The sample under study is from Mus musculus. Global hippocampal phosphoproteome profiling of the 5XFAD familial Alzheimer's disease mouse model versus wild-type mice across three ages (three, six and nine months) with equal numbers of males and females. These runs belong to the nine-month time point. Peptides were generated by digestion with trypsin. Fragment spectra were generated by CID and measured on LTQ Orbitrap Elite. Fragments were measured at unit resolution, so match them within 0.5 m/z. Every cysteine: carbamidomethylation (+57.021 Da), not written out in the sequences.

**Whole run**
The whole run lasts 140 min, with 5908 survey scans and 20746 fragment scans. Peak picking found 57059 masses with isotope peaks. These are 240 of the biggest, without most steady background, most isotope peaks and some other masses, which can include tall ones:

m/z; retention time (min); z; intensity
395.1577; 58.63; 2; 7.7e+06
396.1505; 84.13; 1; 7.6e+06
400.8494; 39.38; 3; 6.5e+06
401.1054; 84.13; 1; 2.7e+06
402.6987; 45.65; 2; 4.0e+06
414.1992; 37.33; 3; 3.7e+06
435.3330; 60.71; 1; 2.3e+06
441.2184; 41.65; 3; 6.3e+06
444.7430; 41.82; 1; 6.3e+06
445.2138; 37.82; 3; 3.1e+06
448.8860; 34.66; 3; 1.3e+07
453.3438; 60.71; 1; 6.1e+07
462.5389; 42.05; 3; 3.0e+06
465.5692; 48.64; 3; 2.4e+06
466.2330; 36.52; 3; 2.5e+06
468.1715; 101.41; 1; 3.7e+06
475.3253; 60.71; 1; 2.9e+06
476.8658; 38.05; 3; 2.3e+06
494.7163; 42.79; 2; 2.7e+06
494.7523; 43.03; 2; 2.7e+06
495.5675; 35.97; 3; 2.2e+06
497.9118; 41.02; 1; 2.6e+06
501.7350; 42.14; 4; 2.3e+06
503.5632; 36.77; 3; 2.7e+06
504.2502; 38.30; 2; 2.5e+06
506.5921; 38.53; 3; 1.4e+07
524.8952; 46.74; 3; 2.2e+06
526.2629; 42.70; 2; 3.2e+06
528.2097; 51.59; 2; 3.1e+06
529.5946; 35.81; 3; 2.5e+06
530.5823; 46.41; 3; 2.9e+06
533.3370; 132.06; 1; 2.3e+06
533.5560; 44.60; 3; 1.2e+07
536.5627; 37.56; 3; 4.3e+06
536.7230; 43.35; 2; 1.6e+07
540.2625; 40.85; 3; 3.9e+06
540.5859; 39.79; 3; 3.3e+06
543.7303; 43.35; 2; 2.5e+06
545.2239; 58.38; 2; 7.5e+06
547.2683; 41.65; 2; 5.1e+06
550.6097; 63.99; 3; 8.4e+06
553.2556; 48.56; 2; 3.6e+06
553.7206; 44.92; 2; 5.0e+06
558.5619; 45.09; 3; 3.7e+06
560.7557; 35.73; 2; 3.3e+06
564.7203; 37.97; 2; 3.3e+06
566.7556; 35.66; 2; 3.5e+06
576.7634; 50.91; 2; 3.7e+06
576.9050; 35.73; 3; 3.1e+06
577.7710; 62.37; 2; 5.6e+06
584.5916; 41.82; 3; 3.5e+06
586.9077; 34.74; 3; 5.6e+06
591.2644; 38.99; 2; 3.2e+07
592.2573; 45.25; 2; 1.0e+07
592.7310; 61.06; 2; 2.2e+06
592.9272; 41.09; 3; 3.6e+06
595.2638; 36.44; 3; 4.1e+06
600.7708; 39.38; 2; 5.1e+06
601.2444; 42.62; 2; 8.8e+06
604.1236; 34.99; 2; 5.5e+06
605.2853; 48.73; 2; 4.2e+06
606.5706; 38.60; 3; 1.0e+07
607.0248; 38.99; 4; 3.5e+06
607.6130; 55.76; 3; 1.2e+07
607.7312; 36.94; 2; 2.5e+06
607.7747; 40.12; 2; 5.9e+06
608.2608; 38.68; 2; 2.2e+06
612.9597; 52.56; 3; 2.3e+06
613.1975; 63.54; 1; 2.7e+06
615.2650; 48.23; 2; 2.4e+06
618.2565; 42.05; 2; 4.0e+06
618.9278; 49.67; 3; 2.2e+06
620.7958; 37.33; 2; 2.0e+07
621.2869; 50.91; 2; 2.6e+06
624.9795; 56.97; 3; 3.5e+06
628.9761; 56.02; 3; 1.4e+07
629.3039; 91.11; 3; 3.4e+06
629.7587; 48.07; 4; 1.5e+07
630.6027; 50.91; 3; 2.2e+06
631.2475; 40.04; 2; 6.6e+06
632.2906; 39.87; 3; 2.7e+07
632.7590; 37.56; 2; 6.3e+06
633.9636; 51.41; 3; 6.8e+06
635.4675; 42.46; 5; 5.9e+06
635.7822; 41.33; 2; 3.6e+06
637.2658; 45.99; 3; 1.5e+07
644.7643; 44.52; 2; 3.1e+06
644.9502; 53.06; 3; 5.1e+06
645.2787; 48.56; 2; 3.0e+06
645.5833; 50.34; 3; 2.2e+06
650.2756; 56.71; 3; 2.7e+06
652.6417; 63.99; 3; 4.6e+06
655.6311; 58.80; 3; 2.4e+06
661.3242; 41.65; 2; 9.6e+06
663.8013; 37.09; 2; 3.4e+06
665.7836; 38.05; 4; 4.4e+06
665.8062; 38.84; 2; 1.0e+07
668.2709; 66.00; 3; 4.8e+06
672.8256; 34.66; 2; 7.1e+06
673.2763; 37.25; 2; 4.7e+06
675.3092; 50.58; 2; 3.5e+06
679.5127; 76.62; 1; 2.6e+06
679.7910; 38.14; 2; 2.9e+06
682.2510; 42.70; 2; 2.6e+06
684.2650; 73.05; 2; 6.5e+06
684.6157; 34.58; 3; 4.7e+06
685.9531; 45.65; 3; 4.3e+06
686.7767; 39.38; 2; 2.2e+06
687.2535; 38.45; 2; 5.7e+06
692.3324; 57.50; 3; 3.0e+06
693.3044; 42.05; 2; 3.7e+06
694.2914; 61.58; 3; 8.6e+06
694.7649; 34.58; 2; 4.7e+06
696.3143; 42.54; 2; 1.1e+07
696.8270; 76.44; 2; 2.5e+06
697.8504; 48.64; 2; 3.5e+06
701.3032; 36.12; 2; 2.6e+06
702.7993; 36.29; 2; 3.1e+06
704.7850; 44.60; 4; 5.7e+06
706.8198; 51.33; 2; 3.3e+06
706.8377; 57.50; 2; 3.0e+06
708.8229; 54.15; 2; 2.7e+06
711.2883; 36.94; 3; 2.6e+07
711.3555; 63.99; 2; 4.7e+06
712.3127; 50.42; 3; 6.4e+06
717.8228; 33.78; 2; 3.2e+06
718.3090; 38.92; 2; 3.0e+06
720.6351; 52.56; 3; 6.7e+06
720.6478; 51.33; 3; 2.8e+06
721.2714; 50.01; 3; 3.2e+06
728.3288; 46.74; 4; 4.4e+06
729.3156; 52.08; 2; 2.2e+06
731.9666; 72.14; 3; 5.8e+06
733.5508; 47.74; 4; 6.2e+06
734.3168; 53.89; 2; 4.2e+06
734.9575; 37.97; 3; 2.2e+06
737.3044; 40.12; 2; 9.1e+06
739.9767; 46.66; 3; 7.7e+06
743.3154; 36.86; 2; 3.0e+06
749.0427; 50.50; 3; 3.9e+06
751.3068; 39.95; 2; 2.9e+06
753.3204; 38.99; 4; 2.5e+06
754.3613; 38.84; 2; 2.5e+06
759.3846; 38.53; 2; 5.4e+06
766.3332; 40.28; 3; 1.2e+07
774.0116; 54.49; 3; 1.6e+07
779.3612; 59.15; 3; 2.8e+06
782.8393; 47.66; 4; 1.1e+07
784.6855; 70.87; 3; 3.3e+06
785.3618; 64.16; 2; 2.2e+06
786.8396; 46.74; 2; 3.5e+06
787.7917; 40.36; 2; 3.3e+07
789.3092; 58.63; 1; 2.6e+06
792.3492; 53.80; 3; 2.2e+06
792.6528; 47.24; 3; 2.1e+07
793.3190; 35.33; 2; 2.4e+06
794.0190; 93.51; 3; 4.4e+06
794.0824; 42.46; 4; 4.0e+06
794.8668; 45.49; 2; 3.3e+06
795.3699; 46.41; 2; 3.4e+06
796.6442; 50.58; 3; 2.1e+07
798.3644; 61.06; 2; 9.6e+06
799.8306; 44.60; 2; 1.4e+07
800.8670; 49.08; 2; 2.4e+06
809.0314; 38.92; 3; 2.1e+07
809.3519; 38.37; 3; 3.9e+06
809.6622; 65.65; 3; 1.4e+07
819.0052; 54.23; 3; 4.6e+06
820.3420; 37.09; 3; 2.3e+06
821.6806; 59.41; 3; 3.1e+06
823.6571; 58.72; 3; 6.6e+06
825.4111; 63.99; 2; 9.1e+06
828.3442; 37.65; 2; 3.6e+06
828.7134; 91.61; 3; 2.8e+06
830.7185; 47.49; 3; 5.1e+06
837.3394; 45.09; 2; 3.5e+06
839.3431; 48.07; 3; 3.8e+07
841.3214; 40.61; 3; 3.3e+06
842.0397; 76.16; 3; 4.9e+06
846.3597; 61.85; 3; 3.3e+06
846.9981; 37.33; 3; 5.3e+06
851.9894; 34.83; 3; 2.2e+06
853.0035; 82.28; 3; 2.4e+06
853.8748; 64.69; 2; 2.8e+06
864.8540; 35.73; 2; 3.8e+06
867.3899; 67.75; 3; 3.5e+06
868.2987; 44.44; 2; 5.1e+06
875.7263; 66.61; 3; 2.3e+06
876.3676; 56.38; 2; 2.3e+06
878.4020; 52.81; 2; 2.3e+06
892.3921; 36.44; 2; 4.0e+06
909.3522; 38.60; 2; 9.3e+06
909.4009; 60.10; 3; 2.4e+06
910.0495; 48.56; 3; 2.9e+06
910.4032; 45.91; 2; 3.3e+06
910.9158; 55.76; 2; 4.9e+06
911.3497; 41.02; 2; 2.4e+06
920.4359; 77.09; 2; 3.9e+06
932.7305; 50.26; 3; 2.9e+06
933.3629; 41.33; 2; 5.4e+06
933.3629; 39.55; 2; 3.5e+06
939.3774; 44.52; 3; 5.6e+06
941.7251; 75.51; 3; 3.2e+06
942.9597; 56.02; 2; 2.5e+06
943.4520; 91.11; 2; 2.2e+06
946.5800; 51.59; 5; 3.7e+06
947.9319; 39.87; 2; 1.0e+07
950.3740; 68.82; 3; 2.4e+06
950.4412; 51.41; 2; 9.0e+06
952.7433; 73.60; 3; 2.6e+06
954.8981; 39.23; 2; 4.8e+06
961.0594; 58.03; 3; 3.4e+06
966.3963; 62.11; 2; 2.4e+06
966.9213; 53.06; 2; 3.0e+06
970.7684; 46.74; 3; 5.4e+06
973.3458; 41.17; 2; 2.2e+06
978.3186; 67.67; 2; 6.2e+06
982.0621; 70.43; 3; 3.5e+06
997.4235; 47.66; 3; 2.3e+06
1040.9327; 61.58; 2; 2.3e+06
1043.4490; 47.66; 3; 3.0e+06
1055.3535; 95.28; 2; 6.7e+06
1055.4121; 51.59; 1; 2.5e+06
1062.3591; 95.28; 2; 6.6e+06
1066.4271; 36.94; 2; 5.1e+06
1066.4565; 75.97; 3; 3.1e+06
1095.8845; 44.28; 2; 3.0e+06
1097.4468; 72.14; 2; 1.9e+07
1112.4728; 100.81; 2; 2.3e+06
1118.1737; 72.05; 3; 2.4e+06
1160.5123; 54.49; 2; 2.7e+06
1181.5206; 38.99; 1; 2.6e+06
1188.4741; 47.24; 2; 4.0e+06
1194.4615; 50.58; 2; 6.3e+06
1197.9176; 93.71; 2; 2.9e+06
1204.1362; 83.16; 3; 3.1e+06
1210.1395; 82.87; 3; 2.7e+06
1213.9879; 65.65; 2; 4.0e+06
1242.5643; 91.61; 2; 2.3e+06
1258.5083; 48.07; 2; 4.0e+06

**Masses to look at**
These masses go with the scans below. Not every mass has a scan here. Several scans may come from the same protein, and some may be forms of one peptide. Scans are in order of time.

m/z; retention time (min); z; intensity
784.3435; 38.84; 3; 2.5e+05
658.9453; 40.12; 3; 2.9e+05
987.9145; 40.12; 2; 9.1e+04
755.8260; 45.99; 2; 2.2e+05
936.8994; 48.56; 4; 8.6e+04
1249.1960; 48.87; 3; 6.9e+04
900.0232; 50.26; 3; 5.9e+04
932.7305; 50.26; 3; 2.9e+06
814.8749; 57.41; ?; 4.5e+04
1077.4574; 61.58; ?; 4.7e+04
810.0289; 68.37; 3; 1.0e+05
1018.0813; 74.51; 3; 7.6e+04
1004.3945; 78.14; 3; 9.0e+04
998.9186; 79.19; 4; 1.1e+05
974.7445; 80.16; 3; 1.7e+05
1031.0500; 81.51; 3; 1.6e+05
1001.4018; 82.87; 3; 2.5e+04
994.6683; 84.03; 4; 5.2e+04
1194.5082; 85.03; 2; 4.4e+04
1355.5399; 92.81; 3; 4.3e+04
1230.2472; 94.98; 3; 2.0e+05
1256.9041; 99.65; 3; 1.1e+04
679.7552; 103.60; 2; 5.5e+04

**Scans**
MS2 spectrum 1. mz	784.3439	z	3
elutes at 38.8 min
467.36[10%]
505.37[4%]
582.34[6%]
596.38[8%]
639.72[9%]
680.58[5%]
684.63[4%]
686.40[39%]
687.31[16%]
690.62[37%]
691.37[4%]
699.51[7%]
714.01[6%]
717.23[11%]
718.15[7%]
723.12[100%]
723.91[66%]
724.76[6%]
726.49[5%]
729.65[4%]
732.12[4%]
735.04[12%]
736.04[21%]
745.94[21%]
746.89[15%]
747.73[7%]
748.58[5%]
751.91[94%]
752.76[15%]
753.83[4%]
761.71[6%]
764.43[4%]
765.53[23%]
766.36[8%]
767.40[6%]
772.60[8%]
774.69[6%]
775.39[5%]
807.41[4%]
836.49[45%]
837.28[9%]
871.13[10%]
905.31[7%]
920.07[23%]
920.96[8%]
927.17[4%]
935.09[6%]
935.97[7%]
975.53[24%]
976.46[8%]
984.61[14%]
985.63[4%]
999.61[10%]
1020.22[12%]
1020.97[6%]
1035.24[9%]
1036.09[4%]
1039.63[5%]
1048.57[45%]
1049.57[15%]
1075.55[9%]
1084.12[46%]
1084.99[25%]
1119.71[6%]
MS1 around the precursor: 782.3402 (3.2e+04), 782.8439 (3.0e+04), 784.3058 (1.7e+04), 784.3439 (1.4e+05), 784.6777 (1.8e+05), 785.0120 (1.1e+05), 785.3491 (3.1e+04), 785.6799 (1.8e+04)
Matches:
- LAAGAES(ph)PQPASGNSPSEDDRSK | 0.99
Peak assignments: 467.36 = y8^2+; 505.37 = y4; 582.34 = b7-H3PO4; 596.38 = y11^2+; 639.72 = y12^2+; 690.62 = y21-H3PO4^3+; 723.12 = y21^3+; 751.91 = prec-H3PO4^3+; 807.41 = b9-H3PO4; 836.49 = y7 or y16^2+; 871.13 = y17-H3PO4^2+; 905.31 = b9; 920.07 = y17^2+; 975.53 = b11-H3PO4 or y18-H2O^2+; 984.61 = y18^2+; 999.61 = y20-H3PO4^2+; 1020.22 = y19^2+ or y9; 1035.24 = y21-H3PO4^2+; 1048.57 = y20^2+; 1084.12 = y21^2+

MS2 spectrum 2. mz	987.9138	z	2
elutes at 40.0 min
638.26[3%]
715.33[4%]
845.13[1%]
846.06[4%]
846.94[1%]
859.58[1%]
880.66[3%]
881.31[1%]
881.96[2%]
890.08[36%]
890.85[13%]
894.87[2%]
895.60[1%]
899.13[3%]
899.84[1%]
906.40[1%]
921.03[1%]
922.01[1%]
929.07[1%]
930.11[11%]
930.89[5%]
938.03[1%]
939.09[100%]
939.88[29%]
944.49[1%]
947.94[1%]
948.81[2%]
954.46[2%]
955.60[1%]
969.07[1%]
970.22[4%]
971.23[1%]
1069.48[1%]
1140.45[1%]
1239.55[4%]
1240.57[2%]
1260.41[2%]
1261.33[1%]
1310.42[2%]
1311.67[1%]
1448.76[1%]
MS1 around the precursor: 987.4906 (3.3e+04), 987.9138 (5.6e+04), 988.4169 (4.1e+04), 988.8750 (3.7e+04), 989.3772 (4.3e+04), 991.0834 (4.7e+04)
Matches:
- GEATAERPGEAAVASS(ph)PS(ph)K | 0.40
- GEATAERPGEAAVAS(ph)S(ph)PSK | 0.40
- GEATAERPGEAAVAS(ph)SPS(ph)K | 0.10
Peak assignments (first sequence): 638.26 = y6-H3PO4; 715.33 = b7; 846.06 = y17-H3PO4^2+; 894.87 = y17^2+; 939.09 = prec-H3PO4^2+; 1239.55 = b13; 1240.57 = b13 isotope; 1260.41 = y12; 1261.33 = y12 isotope

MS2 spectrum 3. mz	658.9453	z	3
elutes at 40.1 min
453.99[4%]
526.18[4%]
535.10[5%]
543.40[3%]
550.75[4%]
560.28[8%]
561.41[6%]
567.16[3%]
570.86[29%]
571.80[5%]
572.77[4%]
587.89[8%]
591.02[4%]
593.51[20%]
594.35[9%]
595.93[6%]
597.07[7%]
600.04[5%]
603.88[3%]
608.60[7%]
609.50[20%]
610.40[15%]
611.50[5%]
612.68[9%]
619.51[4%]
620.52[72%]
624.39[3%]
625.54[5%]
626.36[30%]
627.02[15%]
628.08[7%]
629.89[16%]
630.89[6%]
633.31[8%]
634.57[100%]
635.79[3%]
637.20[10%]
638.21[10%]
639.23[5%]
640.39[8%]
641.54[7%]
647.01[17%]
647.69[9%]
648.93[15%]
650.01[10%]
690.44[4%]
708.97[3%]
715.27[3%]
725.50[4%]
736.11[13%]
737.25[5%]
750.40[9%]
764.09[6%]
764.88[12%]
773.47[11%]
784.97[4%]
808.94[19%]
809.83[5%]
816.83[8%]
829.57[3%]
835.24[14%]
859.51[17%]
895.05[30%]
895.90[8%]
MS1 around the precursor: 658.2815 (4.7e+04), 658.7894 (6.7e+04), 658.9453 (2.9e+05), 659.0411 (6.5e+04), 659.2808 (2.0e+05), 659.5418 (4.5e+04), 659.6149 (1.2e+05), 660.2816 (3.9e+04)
Matches:
- GEATAERPGEAAVASS(ph)PS(ph)K | 0.50
- GEATAERPGEAAVAS(ph)S(ph)PSK | 0.35
- GEATAERPGEAAVAS(ph)SPS(ph)K | 0.10
Peak assignments (first sequence): 567.16 = y5-H3PO4; 570.86 = b12^2+; 620.52 = b13^2+; 626.36 = prec-H3PO4^3+; 715.27 = b7; 736.11 = y6; 773.47 = y14^2+; 808.94 = y15^2+; 835.24 = y7; 859.51 = y16^2+; 895.05 = y17^2+

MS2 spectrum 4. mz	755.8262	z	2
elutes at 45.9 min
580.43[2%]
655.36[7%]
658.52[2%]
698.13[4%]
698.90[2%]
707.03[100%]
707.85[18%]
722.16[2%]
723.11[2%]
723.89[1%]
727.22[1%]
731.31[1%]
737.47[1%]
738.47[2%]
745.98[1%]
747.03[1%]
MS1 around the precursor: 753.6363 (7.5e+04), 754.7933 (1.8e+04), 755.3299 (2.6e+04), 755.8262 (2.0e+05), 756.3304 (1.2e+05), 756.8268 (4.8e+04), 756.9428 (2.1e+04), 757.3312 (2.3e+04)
Matches:
- ALS(ph)FDNRGEEHR | 0.60
Peak assignments: 707.03 = prec-H3PO4^2+

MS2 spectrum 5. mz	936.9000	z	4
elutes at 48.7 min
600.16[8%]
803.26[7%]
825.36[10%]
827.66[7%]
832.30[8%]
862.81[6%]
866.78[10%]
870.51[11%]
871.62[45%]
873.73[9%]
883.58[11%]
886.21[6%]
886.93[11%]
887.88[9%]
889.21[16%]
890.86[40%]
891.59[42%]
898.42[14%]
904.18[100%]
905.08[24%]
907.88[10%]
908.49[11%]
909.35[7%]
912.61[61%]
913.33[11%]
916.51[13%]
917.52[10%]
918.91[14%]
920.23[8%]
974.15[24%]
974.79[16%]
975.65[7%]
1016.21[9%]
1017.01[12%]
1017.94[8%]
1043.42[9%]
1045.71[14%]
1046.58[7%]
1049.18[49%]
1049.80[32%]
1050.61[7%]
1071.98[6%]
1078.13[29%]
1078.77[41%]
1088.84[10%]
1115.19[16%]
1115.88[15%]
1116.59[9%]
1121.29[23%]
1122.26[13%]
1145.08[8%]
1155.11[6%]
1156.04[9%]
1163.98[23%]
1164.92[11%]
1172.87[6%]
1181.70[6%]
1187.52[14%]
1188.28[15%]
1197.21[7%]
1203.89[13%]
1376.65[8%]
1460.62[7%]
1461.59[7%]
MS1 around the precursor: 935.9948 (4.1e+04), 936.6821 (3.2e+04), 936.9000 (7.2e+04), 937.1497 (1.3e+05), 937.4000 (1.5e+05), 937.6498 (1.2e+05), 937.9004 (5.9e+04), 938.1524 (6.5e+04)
Matches:
- LAAGAESPQPASGNS(ph)PSEDDRSKSAPTS(ph)PCDQELK | 0.40
- LAAGAESPQPAS(ph)GNSPSEDDRSKSAPTS(ph)PCDQELK | 0.10
- LAAGAES(ph)PQPASGNSPSEDDRSKSAPTS(ph)PCDQELK | 0.10
- LAAGAESPQPASGNS(ph)PSEDDRSKS(ph)APTSPCDQELK | 0.05
Peak assignments (first sequence): 600.16 = b7; 825.36 = b9; 832.30 = y21^3+; 866.78 = b18^2+; 889.21 = y23^3+ or y7; 912.61 = prec-H3PO4^4+; 1017.01 = y27^3+; 1049.18 = y28^3+; 1071.98 = y18^2+; 1121.29 = y30^3+; 1145.08 = y31^3+; 1163.98 = y20^2+ or y32^3+; 1197.21 = b25-H3PO4^2+; 1376.65 = y24^2+; 1460.62 = y26^2+

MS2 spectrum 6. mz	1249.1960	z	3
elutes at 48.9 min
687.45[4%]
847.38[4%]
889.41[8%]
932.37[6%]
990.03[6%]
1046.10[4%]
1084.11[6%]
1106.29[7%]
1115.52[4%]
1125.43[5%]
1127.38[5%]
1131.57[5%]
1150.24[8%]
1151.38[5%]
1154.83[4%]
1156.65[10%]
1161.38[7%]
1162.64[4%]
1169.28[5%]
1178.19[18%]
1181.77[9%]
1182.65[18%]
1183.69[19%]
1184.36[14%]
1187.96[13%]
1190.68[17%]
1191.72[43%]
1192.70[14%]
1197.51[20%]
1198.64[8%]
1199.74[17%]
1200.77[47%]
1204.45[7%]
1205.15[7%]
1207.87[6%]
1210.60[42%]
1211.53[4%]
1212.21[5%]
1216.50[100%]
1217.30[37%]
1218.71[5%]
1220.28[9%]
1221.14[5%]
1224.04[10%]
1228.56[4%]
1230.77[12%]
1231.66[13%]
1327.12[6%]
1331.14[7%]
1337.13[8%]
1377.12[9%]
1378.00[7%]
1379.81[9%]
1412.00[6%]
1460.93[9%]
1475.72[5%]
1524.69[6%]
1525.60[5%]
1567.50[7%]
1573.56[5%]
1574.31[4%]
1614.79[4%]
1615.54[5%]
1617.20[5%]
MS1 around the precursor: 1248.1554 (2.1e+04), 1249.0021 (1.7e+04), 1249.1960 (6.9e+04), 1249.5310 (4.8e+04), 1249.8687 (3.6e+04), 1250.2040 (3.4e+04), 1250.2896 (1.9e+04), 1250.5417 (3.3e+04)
Matches:
- LAAGAESPQPASGNSPSEDDRSKS(ph)APTS(ph)PCDQELK isolated at M+1 | 0.40
- LAAGAESPQPASGNSPSEDDRS(ph)KSAPTS(ph)PCDQELK isolated at M+1 | 0.25
- LAAGAESPQPASGNS(ph)PSEDDRSKSAPTS(ph)PCDQELK isolated at M+1 | 0.05
Peak assignments (first sequence): 889.41 = y7; 990.03 = y16^2+; 1156.65 = y10-H3PO4 or b33-H2O^3+; 1197.51 = b25-H3PO4^2+; 1210.60 = b24^2+; 1216.50 = prec-H3PO4^3+; 1379.81 = b28-H3PO4^2+; 1460.93 = y26^2+; 1614.79 = b31^2+

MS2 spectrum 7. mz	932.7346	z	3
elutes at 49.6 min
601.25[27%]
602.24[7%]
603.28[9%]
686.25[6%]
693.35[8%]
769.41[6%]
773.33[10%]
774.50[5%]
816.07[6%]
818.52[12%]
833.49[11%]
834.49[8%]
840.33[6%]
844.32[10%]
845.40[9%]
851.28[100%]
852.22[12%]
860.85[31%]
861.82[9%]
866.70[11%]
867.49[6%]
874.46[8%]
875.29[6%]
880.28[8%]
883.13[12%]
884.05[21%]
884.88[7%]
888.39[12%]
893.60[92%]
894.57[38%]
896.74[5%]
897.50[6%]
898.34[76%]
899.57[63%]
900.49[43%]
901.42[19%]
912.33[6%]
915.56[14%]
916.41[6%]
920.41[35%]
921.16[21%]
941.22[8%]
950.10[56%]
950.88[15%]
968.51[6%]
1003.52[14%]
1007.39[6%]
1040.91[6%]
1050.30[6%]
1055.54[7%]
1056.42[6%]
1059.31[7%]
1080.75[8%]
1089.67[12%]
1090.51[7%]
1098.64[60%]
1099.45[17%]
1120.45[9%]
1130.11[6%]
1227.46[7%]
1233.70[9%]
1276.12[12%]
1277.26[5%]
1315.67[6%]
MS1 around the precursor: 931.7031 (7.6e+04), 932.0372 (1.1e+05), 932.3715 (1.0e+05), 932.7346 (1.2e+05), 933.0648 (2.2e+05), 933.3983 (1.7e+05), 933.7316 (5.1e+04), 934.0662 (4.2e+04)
Matches:
- EAAEAEPAEPSS(ph)PAAEAEGASASSTSSPK | 0.65
- EAAEAEPAEPS(ph)SPAAEAEGASASSTSSPK | 0.20
Peak assignments (first sequence): 601.25 = b6; 602.24 = b6 isotope; 693.35 = y7; 769.41 = b8; 851.28 = y9; 852.22 = y9 isotope; 860.85 = b18-H3PO4^2+; 880.28 = b9-H2O; 898.34 = b9; 950.10 = y20^2+; 1003.52 = b22-H3PO4^2+; 1098.64 = y23^2+; 1233.70 = b26^2+

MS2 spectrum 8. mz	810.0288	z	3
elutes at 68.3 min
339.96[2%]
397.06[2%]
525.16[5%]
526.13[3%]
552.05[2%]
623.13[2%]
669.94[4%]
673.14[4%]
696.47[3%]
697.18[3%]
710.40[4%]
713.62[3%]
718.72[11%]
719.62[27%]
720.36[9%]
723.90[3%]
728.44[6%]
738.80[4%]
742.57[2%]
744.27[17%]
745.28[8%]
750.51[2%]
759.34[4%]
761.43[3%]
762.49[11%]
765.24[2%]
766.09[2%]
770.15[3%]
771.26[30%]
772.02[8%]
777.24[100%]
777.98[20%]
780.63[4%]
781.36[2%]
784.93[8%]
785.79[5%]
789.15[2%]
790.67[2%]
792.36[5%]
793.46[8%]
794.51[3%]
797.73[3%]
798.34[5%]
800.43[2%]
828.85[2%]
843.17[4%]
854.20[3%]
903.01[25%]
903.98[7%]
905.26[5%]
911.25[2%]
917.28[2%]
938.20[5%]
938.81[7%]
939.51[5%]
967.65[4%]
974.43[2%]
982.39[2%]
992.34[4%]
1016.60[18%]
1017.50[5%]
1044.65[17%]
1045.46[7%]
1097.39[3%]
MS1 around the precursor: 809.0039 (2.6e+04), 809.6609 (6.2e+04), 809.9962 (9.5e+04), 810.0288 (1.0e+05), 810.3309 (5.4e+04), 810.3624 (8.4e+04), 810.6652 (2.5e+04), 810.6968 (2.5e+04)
Matches:
- SKT(ph)PPSNLSPIEDAS(ph)PTEELR | 0.50
- S(ph)KTPPSNLSPIEDAS(ph)PTEELR | 0.45
- SKTPPS(ph)NLSPIEDAS(ph)PTEELR | 0.05
Peak assignments (first sequence): 397.06 = b3; 718.72 = y12^2+; 744.27 = y6; 745.28 = y6 isotope; 762.49 = y13^2+; 777.24 = prec-H3PO4^3+; 792.36 = b7; 974.43 = b9-H2O; 982.39 = y8; 992.34 = b9; 1016.60 = y18^2+; 1097.39 = y9

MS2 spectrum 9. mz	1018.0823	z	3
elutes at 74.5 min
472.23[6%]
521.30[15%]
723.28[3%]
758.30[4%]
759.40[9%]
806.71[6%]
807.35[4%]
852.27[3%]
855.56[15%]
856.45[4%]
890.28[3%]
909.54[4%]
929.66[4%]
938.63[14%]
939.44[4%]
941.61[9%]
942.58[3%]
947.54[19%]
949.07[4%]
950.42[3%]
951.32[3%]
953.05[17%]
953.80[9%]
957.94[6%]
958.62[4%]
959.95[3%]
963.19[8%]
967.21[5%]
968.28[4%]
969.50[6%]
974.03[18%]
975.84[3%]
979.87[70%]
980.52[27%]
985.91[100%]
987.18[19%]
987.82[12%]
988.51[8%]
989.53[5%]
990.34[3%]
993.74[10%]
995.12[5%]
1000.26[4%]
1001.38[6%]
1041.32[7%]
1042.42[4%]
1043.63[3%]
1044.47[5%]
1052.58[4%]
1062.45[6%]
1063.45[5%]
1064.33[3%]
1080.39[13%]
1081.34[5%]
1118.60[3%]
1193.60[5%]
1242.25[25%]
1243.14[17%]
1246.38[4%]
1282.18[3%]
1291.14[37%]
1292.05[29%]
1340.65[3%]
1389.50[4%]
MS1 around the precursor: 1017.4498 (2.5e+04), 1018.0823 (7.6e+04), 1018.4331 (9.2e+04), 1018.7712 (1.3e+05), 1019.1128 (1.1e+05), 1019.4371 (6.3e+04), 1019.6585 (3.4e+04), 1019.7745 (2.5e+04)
Matches:
- SDVAVPLTLHGYS(ph)DPGS(ph)EESGADCSVSR | 0.20
- SDVAVPLT(ph)LHGYSDPGS(ph)EESGADCSVSR | 0.15
- SDVAVPLTLHGYS(ph)DPGSEES(ph)GADCSVSR | 0.15
- SDVAVPLT(ph)LHGYSDPGSEES(ph)GADCSVSR | 0.10
Peak assignments (first sequence): 472.23 = b5; 723.28 = y6; 759.40 = y14^2+ or b14-H2O^2+; 938.63 = y9; 939.44 = y9 isotope; 985.91 = prec-H3PO4^3+; 993.74 = b18^2+; 1052.58 = b20-H3PO4^2+; 1193.60 = y22-H3PO4^2+; 1242.25 = y23-H3PO4^2+ or y22^2+; 1291.14 = y23^2+; 1340.65 = y24^2+

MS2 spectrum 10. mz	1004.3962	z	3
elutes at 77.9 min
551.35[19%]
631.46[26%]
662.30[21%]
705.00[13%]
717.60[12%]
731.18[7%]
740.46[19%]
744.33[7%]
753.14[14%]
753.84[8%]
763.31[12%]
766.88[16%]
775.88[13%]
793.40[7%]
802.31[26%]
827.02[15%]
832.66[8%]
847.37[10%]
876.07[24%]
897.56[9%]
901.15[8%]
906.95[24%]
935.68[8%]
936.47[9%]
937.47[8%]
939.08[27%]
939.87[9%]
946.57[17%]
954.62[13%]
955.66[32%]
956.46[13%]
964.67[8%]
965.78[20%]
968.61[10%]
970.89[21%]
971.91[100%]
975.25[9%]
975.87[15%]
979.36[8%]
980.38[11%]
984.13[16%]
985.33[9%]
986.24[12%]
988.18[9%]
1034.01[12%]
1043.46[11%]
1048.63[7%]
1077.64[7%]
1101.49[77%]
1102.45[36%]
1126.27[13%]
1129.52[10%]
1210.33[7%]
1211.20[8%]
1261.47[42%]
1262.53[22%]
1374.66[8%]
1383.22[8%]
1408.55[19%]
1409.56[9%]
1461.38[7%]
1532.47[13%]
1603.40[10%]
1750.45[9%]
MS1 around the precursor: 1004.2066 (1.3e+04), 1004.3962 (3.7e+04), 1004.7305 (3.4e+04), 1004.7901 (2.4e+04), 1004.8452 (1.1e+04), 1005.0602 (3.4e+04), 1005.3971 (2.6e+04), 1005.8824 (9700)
Matches:
- ATDS(ph)HSDS(ph)EEELAAFCPQLDDSTVAR | 0.25
- ATDS(ph)HS(ph)DSEEELAAFCPQLDDSTVAR | 0.20
- ATDSHS(ph)DS(ph)EEELAAFCPQLDDSTVAR | 0.15
- AT(ph)DSHSDS(ph)EEELAAFCPQLDDSTVAR | 0.10
Peak assignments (first sequence): 551.35 = y10^2+; 631.46 = y11^2+; 705.00 = y12^2+; 717.60 = b13-H3PO4^2+; 740.46 = y13^2+; 753.14 = b14-H3PO4^2+; 763.31 = y7; 766.88 = b13^2+ or y14-H2O^2+; 775.88 = y14^2+; 793.40 = b14-H2O^2+; 802.31 = b14^2+; 827.02 = b15-H3PO4^2+; 832.66 = y15^2+; 876.07 = b15^2+ or y23-H3PO4^3+; 906.95 = b16-H3PO4^2+; 955.66 = b16^2+; 971.91 = prec-H3PO4^3+; 1101.49 = y10; 1102.45 = y10 isotope; 1210.33 = y21^2+; 1261.47 = y11; 1262.53 = y11 isotope; 1374.66 = b24-H2O^2+; 1408.55 = y12; 1409.56 = y12 isotope; 1461.38 = b12; 1532.47 = b13; 1603.40 = b14; 1750.45 = b15

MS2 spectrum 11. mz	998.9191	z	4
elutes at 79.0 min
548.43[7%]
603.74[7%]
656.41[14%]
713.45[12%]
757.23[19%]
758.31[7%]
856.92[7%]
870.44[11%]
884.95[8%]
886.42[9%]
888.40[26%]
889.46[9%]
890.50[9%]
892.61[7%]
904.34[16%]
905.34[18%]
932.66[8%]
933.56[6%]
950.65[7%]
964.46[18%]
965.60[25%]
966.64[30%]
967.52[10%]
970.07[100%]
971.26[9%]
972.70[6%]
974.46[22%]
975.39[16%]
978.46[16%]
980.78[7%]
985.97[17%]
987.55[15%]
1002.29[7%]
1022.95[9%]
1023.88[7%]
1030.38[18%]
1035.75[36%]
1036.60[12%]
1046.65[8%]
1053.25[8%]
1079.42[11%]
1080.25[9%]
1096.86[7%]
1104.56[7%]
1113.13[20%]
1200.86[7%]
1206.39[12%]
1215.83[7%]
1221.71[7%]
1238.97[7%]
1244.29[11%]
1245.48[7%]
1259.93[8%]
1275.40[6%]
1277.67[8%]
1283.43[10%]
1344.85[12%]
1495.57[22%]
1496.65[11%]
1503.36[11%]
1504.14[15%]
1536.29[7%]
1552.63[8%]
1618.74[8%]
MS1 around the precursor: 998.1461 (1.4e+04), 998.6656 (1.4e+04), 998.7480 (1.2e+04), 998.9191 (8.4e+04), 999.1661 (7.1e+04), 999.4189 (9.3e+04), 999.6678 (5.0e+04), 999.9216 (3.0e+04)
Matches:
- IDEPNTPYHNM(ox)IGDDEDAY(ph)SDSEGNEVMTPDILAK isolated at M+1 | 0.20
- IDEPNT(ph)PYHNMIGDDEDAYSDSEGNEVM(ox)TPDILAK isolated at M+1 | 0.15
- IDEPNTPYHNMIGDDEDAYS(ph)DSEGNEVM(ox)TPDILAK isolated at M+1 | 0.05
- IDEPNTPYHNMIGDDEDAYSDS(ph)EGNEVM(ox)TPDILAK isolated at M+1 | 0.05
Peak assignments (first sequence): 656.41 = y6; 757.23 = y7; 758.31 = y7 isotope; 870.44 = y8-H2O; 888.40 = y8; 889.46 = y8 isotope; 987.55 = y9; 1503.36 = b26^2+; 1552.63 = b27^2+; 1618.74 = y15

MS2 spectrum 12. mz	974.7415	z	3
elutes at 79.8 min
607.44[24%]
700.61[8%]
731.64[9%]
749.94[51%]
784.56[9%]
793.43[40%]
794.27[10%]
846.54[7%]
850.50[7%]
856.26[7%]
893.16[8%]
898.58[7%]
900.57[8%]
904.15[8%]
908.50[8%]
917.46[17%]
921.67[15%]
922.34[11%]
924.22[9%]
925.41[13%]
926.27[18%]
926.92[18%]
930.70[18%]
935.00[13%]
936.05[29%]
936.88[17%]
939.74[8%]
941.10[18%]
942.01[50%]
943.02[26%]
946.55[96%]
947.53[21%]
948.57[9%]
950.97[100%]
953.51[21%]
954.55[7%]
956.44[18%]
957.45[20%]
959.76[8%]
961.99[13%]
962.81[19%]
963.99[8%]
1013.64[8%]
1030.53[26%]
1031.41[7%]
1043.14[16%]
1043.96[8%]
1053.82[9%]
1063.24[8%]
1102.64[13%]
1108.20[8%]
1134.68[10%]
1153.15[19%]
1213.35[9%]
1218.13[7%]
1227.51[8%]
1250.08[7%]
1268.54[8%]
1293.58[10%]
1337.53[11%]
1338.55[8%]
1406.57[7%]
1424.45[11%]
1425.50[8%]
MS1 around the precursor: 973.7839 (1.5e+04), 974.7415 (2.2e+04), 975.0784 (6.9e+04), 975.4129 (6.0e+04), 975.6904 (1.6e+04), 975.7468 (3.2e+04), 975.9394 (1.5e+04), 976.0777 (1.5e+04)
Matches:
- GYS(ph)YFTGSSPPLSPSTPSESPTFS(ph)PGK | 0.20
- GYSYFTGSS(ph)PPLSPSTPSESPTFS(ph)PGK | 0.15
- GYSYFT(ph)GSSPPLSPSTPSESPTFS(ph)PGK | 0.10
- GYS(ph)YFTGSSPPLSPSTPSES(ph)PTFSPGK | 0.10
Peak assignments (first sequence): 607.44 = y11^2+; 749.94 = y14^2+; 793.43 = y15^2+; 846.54 = b16-H2O^2+; 856.26 = b7; 900.57 = y8; 904.15 = b17^2+; 942.01 = prec-H3PO4^3+; 946.55 = y18^2+; 1013.64 = y21-H3PO4^2+; 1030.53 = b9; 1031.41 = b9 isotope; 1213.35 = y11; 1337.53 = b12; 1338.55 = b12 isotope; 1406.57 = b13-H2O

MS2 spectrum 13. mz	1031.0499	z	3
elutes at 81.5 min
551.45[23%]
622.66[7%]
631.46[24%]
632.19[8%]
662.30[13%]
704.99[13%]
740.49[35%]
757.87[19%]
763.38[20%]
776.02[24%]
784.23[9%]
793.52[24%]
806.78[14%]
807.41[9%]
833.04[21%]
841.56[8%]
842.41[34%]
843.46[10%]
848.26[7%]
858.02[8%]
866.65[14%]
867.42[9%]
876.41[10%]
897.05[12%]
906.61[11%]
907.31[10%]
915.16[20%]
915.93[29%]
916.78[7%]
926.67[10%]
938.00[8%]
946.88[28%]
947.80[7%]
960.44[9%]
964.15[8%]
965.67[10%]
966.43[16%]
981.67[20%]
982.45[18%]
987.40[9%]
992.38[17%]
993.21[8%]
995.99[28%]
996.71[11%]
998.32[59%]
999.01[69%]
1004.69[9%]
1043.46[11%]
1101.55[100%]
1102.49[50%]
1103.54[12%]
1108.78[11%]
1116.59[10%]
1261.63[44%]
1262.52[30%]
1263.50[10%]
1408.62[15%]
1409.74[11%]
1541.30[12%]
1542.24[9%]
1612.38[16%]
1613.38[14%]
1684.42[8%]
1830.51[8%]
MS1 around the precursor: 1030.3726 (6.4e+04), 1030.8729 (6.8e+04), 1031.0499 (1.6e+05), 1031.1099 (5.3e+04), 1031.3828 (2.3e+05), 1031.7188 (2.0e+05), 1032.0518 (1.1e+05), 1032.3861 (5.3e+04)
Matches:
- ATDS(ph)HS(ph)DS(ph)EEELAAFCPQLDDSTVAR | 0.35
- AT(ph)DS(ph)HSDS(ph)EEELAAFCPQLDDSTVAR | 0.15
- AT(ph)DSHS(ph)DS(ph)EEELAAFCPQLDDSTVAR | 0.15
- AT(ph)DS(ph)HS(ph)DSEEELAAFCPQLDDSTVAR | 0.15
Peak assignments (first sequence): 551.45 = y10^2+; 631.46 = y11^2+; 704.99 = y12^2+; 740.49 = y13^2+; 757.87 = b13-H3PO4^2+; 763.38 = y7; 776.02 = y14^2+; 793.52 = b14-H3PO4^2+; 806.78 = b13^2+; 842.41 = b14^2+; 876.41 = y8; 897.05 = y16^2+; 915.93 = b15^2+; 946.88 = b16-H3PO4^2+; 995.99 = b16^2+; 998.32 = prec-H3PO4^3+; 1101.55 = y10; 1102.49 = y10 isotope; 1261.63 = y11; 1262.52 = y11 isotope; 1408.62 = y12; 1409.74 = y12 isotope; 1541.30 = b12; 1542.24 = b12 isotope; 1612.38 = b13; 1613.38 = b13 isotope; 1830.51 = b15

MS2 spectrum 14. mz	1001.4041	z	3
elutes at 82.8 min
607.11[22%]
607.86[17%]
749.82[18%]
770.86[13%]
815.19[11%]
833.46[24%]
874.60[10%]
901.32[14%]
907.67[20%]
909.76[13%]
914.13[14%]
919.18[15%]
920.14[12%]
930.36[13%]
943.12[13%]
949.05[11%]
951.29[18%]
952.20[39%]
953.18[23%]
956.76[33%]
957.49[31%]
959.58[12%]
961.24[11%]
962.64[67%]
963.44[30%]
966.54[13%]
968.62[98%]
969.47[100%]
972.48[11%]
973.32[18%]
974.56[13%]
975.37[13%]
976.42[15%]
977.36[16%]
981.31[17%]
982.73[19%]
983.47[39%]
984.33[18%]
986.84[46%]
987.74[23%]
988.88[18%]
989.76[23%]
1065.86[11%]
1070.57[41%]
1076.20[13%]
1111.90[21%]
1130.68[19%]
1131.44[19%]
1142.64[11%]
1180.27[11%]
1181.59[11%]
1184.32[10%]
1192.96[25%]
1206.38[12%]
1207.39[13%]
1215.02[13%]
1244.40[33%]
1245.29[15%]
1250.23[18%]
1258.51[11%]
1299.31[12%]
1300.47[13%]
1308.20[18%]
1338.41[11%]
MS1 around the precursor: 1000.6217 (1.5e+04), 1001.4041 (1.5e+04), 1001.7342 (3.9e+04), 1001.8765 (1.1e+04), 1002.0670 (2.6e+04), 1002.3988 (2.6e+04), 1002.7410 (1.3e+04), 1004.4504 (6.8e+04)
Matches:
- GYSYFTGSS(ph)PPLS(ph)PSTPSES(ph)PTFSPGK | 0.15
- GYSYFTGSS(ph)PPLS(ph)PSTPSESPTFS(ph)PGK | 0.10
- GYSYFTGS(ph)SPPLS(ph)PSTPSES(ph)PTFSPGK | 0.05
Peak assignments (first sequence): 749.82 = y14^2+; 833.46 = y15^2+; 968.62 = prec-H3PO4^3+; 986.84 = y18^2+; 1070.57 = y19^2+; 1142.64 = y21^2+; 1192.96 = y22^2+; 1206.38 = b11-H2O; 1308.20 = b23^2+

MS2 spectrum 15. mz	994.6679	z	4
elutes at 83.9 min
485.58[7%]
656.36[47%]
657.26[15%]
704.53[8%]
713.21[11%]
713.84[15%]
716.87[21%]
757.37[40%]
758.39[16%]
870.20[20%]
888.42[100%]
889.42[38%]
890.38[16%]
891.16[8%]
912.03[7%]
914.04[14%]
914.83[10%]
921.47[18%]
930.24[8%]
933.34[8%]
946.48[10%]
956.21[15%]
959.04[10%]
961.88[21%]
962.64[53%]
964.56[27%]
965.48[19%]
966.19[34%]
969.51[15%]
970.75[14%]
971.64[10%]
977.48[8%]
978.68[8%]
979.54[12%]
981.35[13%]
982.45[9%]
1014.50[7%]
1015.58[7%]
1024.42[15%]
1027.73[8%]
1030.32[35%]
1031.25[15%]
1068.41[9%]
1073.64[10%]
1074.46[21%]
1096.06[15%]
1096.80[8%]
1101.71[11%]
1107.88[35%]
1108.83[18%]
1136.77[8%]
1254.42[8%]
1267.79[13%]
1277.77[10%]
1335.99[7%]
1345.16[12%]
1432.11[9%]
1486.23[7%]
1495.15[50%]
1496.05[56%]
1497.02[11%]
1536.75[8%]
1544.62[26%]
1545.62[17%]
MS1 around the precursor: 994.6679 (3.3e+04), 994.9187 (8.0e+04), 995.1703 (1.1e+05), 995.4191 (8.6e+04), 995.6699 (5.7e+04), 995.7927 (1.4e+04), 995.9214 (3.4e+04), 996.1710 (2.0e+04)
Matches:
- IDEPNTPYHNMIGDDEDAYS(ph)DSEGNEVMTPDILAK | 0.35
- IDEPNTPYHNMIGDDEDAYSDS(ph)EGNEVMTPDILAK | 0.30
- IDEPNTPYHNMIGDDEDAY(ph)SDSEGNEVMTPDILAK | 0.20
Peak assignments (first sequence): 656.36 = y6; 657.26 = y6 isotope; 713.21 = b12^2+; 757.37 = y7; 758.39 = y7 isotope; 888.42 = y8; 889.42 = y8 isotope; 921.47 = b16^2+; 930.24 = b8; 969.51 = y9-H2O; 1014.50 = b18^2+; 1068.41 = y19^2+; 1096.06 = b19^2+; 1335.99 = b23-H2O^2+; 1345.16 = b23^2+; 1486.23 = b26-H2O^2+; 1495.15 = b26^2+; 1496.05 = b27-H3PO4^2+; 1544.62 = b27^2+

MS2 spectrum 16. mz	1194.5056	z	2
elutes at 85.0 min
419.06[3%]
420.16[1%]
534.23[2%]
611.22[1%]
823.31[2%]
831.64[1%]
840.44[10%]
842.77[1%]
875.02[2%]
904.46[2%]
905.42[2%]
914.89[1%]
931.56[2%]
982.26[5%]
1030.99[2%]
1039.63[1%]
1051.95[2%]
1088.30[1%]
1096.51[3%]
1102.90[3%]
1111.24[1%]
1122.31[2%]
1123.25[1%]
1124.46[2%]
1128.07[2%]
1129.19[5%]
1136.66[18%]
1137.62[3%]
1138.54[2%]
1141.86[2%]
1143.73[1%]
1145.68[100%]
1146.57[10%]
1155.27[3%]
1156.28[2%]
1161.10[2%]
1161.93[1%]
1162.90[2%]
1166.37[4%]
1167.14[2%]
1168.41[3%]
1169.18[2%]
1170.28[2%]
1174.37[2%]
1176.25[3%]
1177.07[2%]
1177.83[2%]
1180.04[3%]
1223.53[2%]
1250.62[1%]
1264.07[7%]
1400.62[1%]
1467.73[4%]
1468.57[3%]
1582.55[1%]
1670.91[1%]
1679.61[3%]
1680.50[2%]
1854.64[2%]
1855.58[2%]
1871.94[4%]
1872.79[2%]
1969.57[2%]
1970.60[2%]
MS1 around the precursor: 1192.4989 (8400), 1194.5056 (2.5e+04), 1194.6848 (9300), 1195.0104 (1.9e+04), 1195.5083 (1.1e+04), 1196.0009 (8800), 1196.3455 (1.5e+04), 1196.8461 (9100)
Matches:
- (ac)-AVDTLS(ph)PDWDFDRVDDGSQK | 0.98
Peak assignments: 419.06 = y4; 534.23 = y5; 611.22 = b6-H3PO4; 823.31 = b8-H3PO4; 840.44 = y14^2+; 904.46 = y8; 905.42 = y8 isotope; 931.56 = y16-H3PO4^2+; 1030.99 = y17^2+; 1124.46 = b10-H3PO4; 1145.68 = prec-H3PO4^2+; 1166.37 = y10; 1467.73 = y12; 1468.57 = y12 isotope; 1679.61 = y14; 1680.50 = y14 isotope; 1871.94 = b16-H3PO4; 1872.79 = b16-H3PO4 isotope

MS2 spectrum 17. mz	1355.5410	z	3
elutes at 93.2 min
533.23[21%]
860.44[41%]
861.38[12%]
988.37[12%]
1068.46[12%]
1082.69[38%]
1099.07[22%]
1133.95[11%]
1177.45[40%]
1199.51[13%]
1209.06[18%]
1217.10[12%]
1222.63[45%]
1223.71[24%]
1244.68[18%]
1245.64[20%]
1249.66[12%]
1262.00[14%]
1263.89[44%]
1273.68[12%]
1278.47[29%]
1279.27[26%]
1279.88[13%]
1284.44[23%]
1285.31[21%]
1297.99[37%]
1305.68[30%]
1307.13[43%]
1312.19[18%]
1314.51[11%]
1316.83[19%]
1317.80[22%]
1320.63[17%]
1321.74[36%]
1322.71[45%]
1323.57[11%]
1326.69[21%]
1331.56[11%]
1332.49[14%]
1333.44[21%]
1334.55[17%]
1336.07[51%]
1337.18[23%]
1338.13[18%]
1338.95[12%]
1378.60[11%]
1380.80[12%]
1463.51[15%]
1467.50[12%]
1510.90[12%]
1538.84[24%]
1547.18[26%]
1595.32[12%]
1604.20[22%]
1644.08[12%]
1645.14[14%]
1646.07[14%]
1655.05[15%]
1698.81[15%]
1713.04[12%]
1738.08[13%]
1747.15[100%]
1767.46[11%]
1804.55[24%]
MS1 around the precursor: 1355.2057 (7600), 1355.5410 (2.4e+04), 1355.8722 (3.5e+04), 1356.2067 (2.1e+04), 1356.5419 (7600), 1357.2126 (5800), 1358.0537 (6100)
Matches: unassigned

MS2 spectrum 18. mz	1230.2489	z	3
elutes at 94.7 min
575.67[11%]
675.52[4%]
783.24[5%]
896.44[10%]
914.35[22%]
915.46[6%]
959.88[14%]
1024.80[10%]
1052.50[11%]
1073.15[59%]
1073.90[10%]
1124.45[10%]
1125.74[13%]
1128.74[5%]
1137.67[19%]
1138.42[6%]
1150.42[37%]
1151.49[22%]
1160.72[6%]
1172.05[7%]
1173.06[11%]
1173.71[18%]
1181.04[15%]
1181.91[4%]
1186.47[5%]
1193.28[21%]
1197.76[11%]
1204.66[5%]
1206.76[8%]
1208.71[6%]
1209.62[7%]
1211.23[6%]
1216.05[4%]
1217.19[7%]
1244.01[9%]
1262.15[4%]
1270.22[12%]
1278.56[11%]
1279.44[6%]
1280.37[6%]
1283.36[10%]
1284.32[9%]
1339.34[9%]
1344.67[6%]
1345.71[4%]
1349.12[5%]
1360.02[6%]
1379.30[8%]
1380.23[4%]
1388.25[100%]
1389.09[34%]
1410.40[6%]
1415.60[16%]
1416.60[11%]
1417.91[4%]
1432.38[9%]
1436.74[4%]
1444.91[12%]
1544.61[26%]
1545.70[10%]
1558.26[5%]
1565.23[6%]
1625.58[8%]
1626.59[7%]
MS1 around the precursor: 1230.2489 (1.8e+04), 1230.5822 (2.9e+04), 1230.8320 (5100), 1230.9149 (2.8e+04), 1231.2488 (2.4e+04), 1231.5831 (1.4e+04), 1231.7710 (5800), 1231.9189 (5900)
Matches:
- EGSLGDELLPLGYAEPEPQEGASAGAPS(ph)PTLELASR | 0.45
- EGSLGDELLPLGYAEPEPQEGASAGAPSPTLELAS(ph)R | 0.35
- EGSLGDELLPLGYAEPEPQEGASAGAPSPT(ph)LELASR | 0.05
Peak assignments (first sequence): 575.67 = y10^2+; 896.44 = b9-H2O; 914.35 = b9; 915.46 = b9 isotope; 959.88 = y19^2+; 1024.80 = y20^2+; 1052.50 = y10-H3PO4; 1073.15 = y21^2+; 1124.45 = b11; 1137.67 = y22^2+; 1150.42 = y10; 1151.49 = y10 isotope; 1173.06 = y23^2+; 1197.76 = prec-H3PO4^3+; 1270.22 = b26^2+; 1278.56 = y12; 1279.44 = y12 isotope; 1283.36 = y25^2+; 1339.34 = y27-H3PO4^2+ or y26^2+; 1344.67 = b13; 1345.71 = b13 isotope; 1388.25 = y27^2+; 1415.60 = b14; 1416.60 = b14 isotope; 1444.91 = y28^2+; 1544.61 = b15; 1545.70 = b15 isotope

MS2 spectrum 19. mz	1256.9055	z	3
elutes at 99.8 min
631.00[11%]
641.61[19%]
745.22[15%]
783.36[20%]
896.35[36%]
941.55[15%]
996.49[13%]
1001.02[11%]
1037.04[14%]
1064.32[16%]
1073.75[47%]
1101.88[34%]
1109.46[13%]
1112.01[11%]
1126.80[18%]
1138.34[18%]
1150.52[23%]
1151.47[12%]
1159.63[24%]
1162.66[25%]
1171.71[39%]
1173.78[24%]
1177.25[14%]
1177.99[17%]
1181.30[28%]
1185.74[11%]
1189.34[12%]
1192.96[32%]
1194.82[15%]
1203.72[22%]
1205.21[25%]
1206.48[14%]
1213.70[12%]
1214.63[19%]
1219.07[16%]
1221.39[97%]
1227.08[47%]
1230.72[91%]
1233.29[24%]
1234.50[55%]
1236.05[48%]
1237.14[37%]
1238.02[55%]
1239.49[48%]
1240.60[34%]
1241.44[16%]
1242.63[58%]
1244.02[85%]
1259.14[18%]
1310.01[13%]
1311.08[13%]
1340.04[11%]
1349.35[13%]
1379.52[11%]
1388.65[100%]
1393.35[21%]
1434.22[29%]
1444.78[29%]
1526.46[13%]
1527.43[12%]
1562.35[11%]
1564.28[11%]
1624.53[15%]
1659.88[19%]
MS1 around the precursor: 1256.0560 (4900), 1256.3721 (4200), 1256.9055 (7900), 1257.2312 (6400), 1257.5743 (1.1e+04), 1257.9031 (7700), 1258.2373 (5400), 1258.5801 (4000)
Matches:
- EGS(ph)LGDELLPLGYAEPEPQEGASAGAPS(ph)PTLELASR | 0.30
- EGS(ph)LGDELLPLGYAEPEPQEGASAGAPSPTLELAS(ph)R | 0.20
- EGSLGDELLPLGYAEPEPQEGAS(ph)AGAPS(ph)PTLELASR | 0.10
- EGSLGDELLPLGYAEPEPQEGASAGAPS(ph)PTLELAS(ph)R | 0.10
Peak assignments (first sequence): 783.36 = b8-H3PO4; 896.35 = b9-H3PO4; 1150.52 = y10; 1151.47 = y10 isotope; 1221.39 = y11; 1310.01 = b26^2+ or b27-H3PO4^2+; 1340.04 = y26^2+; 1388.65 = y27^2+; 1393.35 = b28-H3PO4^2+; 1444.78 = y28^2+; 1624.53 = b15

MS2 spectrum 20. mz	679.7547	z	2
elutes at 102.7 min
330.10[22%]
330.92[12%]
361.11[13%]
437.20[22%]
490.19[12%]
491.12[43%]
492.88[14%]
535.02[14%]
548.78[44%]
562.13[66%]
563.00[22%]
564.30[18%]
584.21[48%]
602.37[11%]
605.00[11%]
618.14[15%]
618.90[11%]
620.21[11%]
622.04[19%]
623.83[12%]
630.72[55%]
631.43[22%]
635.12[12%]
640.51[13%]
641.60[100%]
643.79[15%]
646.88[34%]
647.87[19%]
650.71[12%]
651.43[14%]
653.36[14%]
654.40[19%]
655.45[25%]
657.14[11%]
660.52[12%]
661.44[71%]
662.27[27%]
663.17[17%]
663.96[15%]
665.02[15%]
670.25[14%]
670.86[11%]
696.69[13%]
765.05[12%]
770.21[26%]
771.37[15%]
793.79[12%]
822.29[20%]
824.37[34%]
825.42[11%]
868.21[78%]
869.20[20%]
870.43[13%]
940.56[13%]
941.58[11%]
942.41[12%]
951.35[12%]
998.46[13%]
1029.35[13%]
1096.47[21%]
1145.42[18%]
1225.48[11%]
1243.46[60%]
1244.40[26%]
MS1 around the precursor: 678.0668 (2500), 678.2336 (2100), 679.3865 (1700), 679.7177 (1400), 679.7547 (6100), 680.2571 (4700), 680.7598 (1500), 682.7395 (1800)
Matches:
- GFS(ph)YFGEDLM(ox)P | 0.99
Peak assignments: 437.20 = b4-H3PO4; 491.12 = y4; 535.02 = b4; 584.21 = b5-H3PO4; 620.21 = y5; 630.72 = prec-H3PO4^2+; 670.86 = prec-H2O^2+; 770.21 = b7-H3PO4; 771.37 = b7-H3PO4 isotope; 824.37 = y7; 825.42 = y7 isotope; 868.21 = b7; 869.20 = b7 isotope; 998.46 = b9-H3PO4; 1096.47 = b9; 1145.42 = b10-H3PO4; 1225.48 = b10-H2O; 1243.46 = b10; 1244.40 = b10 isotope

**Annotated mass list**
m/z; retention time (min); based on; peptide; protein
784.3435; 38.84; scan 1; LAAGAES(ph)PQPASGNSPSEDDRSK; Prkce
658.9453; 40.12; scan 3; GEATAERPGEAAVASS(ph)PS(ph)K (site uncertain); Marcks
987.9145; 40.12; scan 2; GEATAERPGEAAVASS(ph)PS(ph)K (site uncertain); Marcks
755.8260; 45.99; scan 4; ALS(ph)FDNRGEEHR (uncertain); Prkce, if the peptide is right
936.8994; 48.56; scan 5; LAAGAESPQPASGNS(ph)PSEDDRSKSAPTS(ph)PCDQELK (only a guess); Prkce, if the peptide is right
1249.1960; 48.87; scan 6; LAAGAESPQPASGNSPSEDDRSKS(ph)APTS(ph)PCDQELK isolated at M+1 (only a guess); Prkce, if the peptide is right
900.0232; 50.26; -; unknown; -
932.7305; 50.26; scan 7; EAAEAEPAEPSS(ph)PAAEAEGASASSTSSPK (uncertain); Marcks, if the peptide is right
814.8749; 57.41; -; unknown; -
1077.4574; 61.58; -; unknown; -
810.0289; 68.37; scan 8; SKT(ph)PPSNLSPIEDAS(ph)PTEELR (site uncertain); Bsn
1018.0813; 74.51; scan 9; SDVAVPLTLHGYS(ph)DPGS(ph)EESGADCSVSR (only a guess); Map6d1, if the peptide is right
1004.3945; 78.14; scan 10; ATDS(ph)HSDS(ph)EEELAAFCPQLDDSTVAR (only a guess); Retreg3, if the peptide is right
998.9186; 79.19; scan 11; IDEPNTPYHNM(ox)IGDDEDAY(ph)SDSEGNEVMTPDILAK isolated at M+1 (only a guess); Ppp1r2, if the peptide is right
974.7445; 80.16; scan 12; GYS(ph)YFTGSSPPLSPSTPSESPTFS(ph)PGK (only a guess); Bsn, if the peptide is right
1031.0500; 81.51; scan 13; ATDS(ph)HS(ph)DS(ph)EEELAAFCPQLDDSTVAR (site uncertain); Retreg3
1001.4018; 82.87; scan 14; GYSYFTGSS(ph)PPLS(ph)PSTPSES(ph)PTFSPGK (only a guess); Bsn, if the peptide is right
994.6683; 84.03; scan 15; IDEPNTPYHNMIGDDEDAYS(ph)DSEGNEVMTPDILAK (site uncertain); Ppp1r2
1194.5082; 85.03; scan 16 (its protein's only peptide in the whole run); (ac)-AVDTLS(ph)PDWDFDRVDDGSQK; Washc4 (rests on one peptide)
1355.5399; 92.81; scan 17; unknown; -
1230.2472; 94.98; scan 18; EGSLGDELLPLGYAEPEPQEGASAGAPS(ph)PTLELASR (site uncertain); Kctd12
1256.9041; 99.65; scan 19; EGS(ph)LGDELLPLGYAEPEPQEGASAGAPS(ph)PTLELASR (only a guess); Kctd12, if the peptide is right
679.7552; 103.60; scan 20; GFS(ph)YFGEDLM(ox)P; Prkce

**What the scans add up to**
- Scans 1 and 20: 2 peptides of Protein kinase C epsilon type (Prkce, P16054). These scans cover residues 323-345 and 727-737 of its 737 residues. Scans 4, 5 and 6 may belong here too.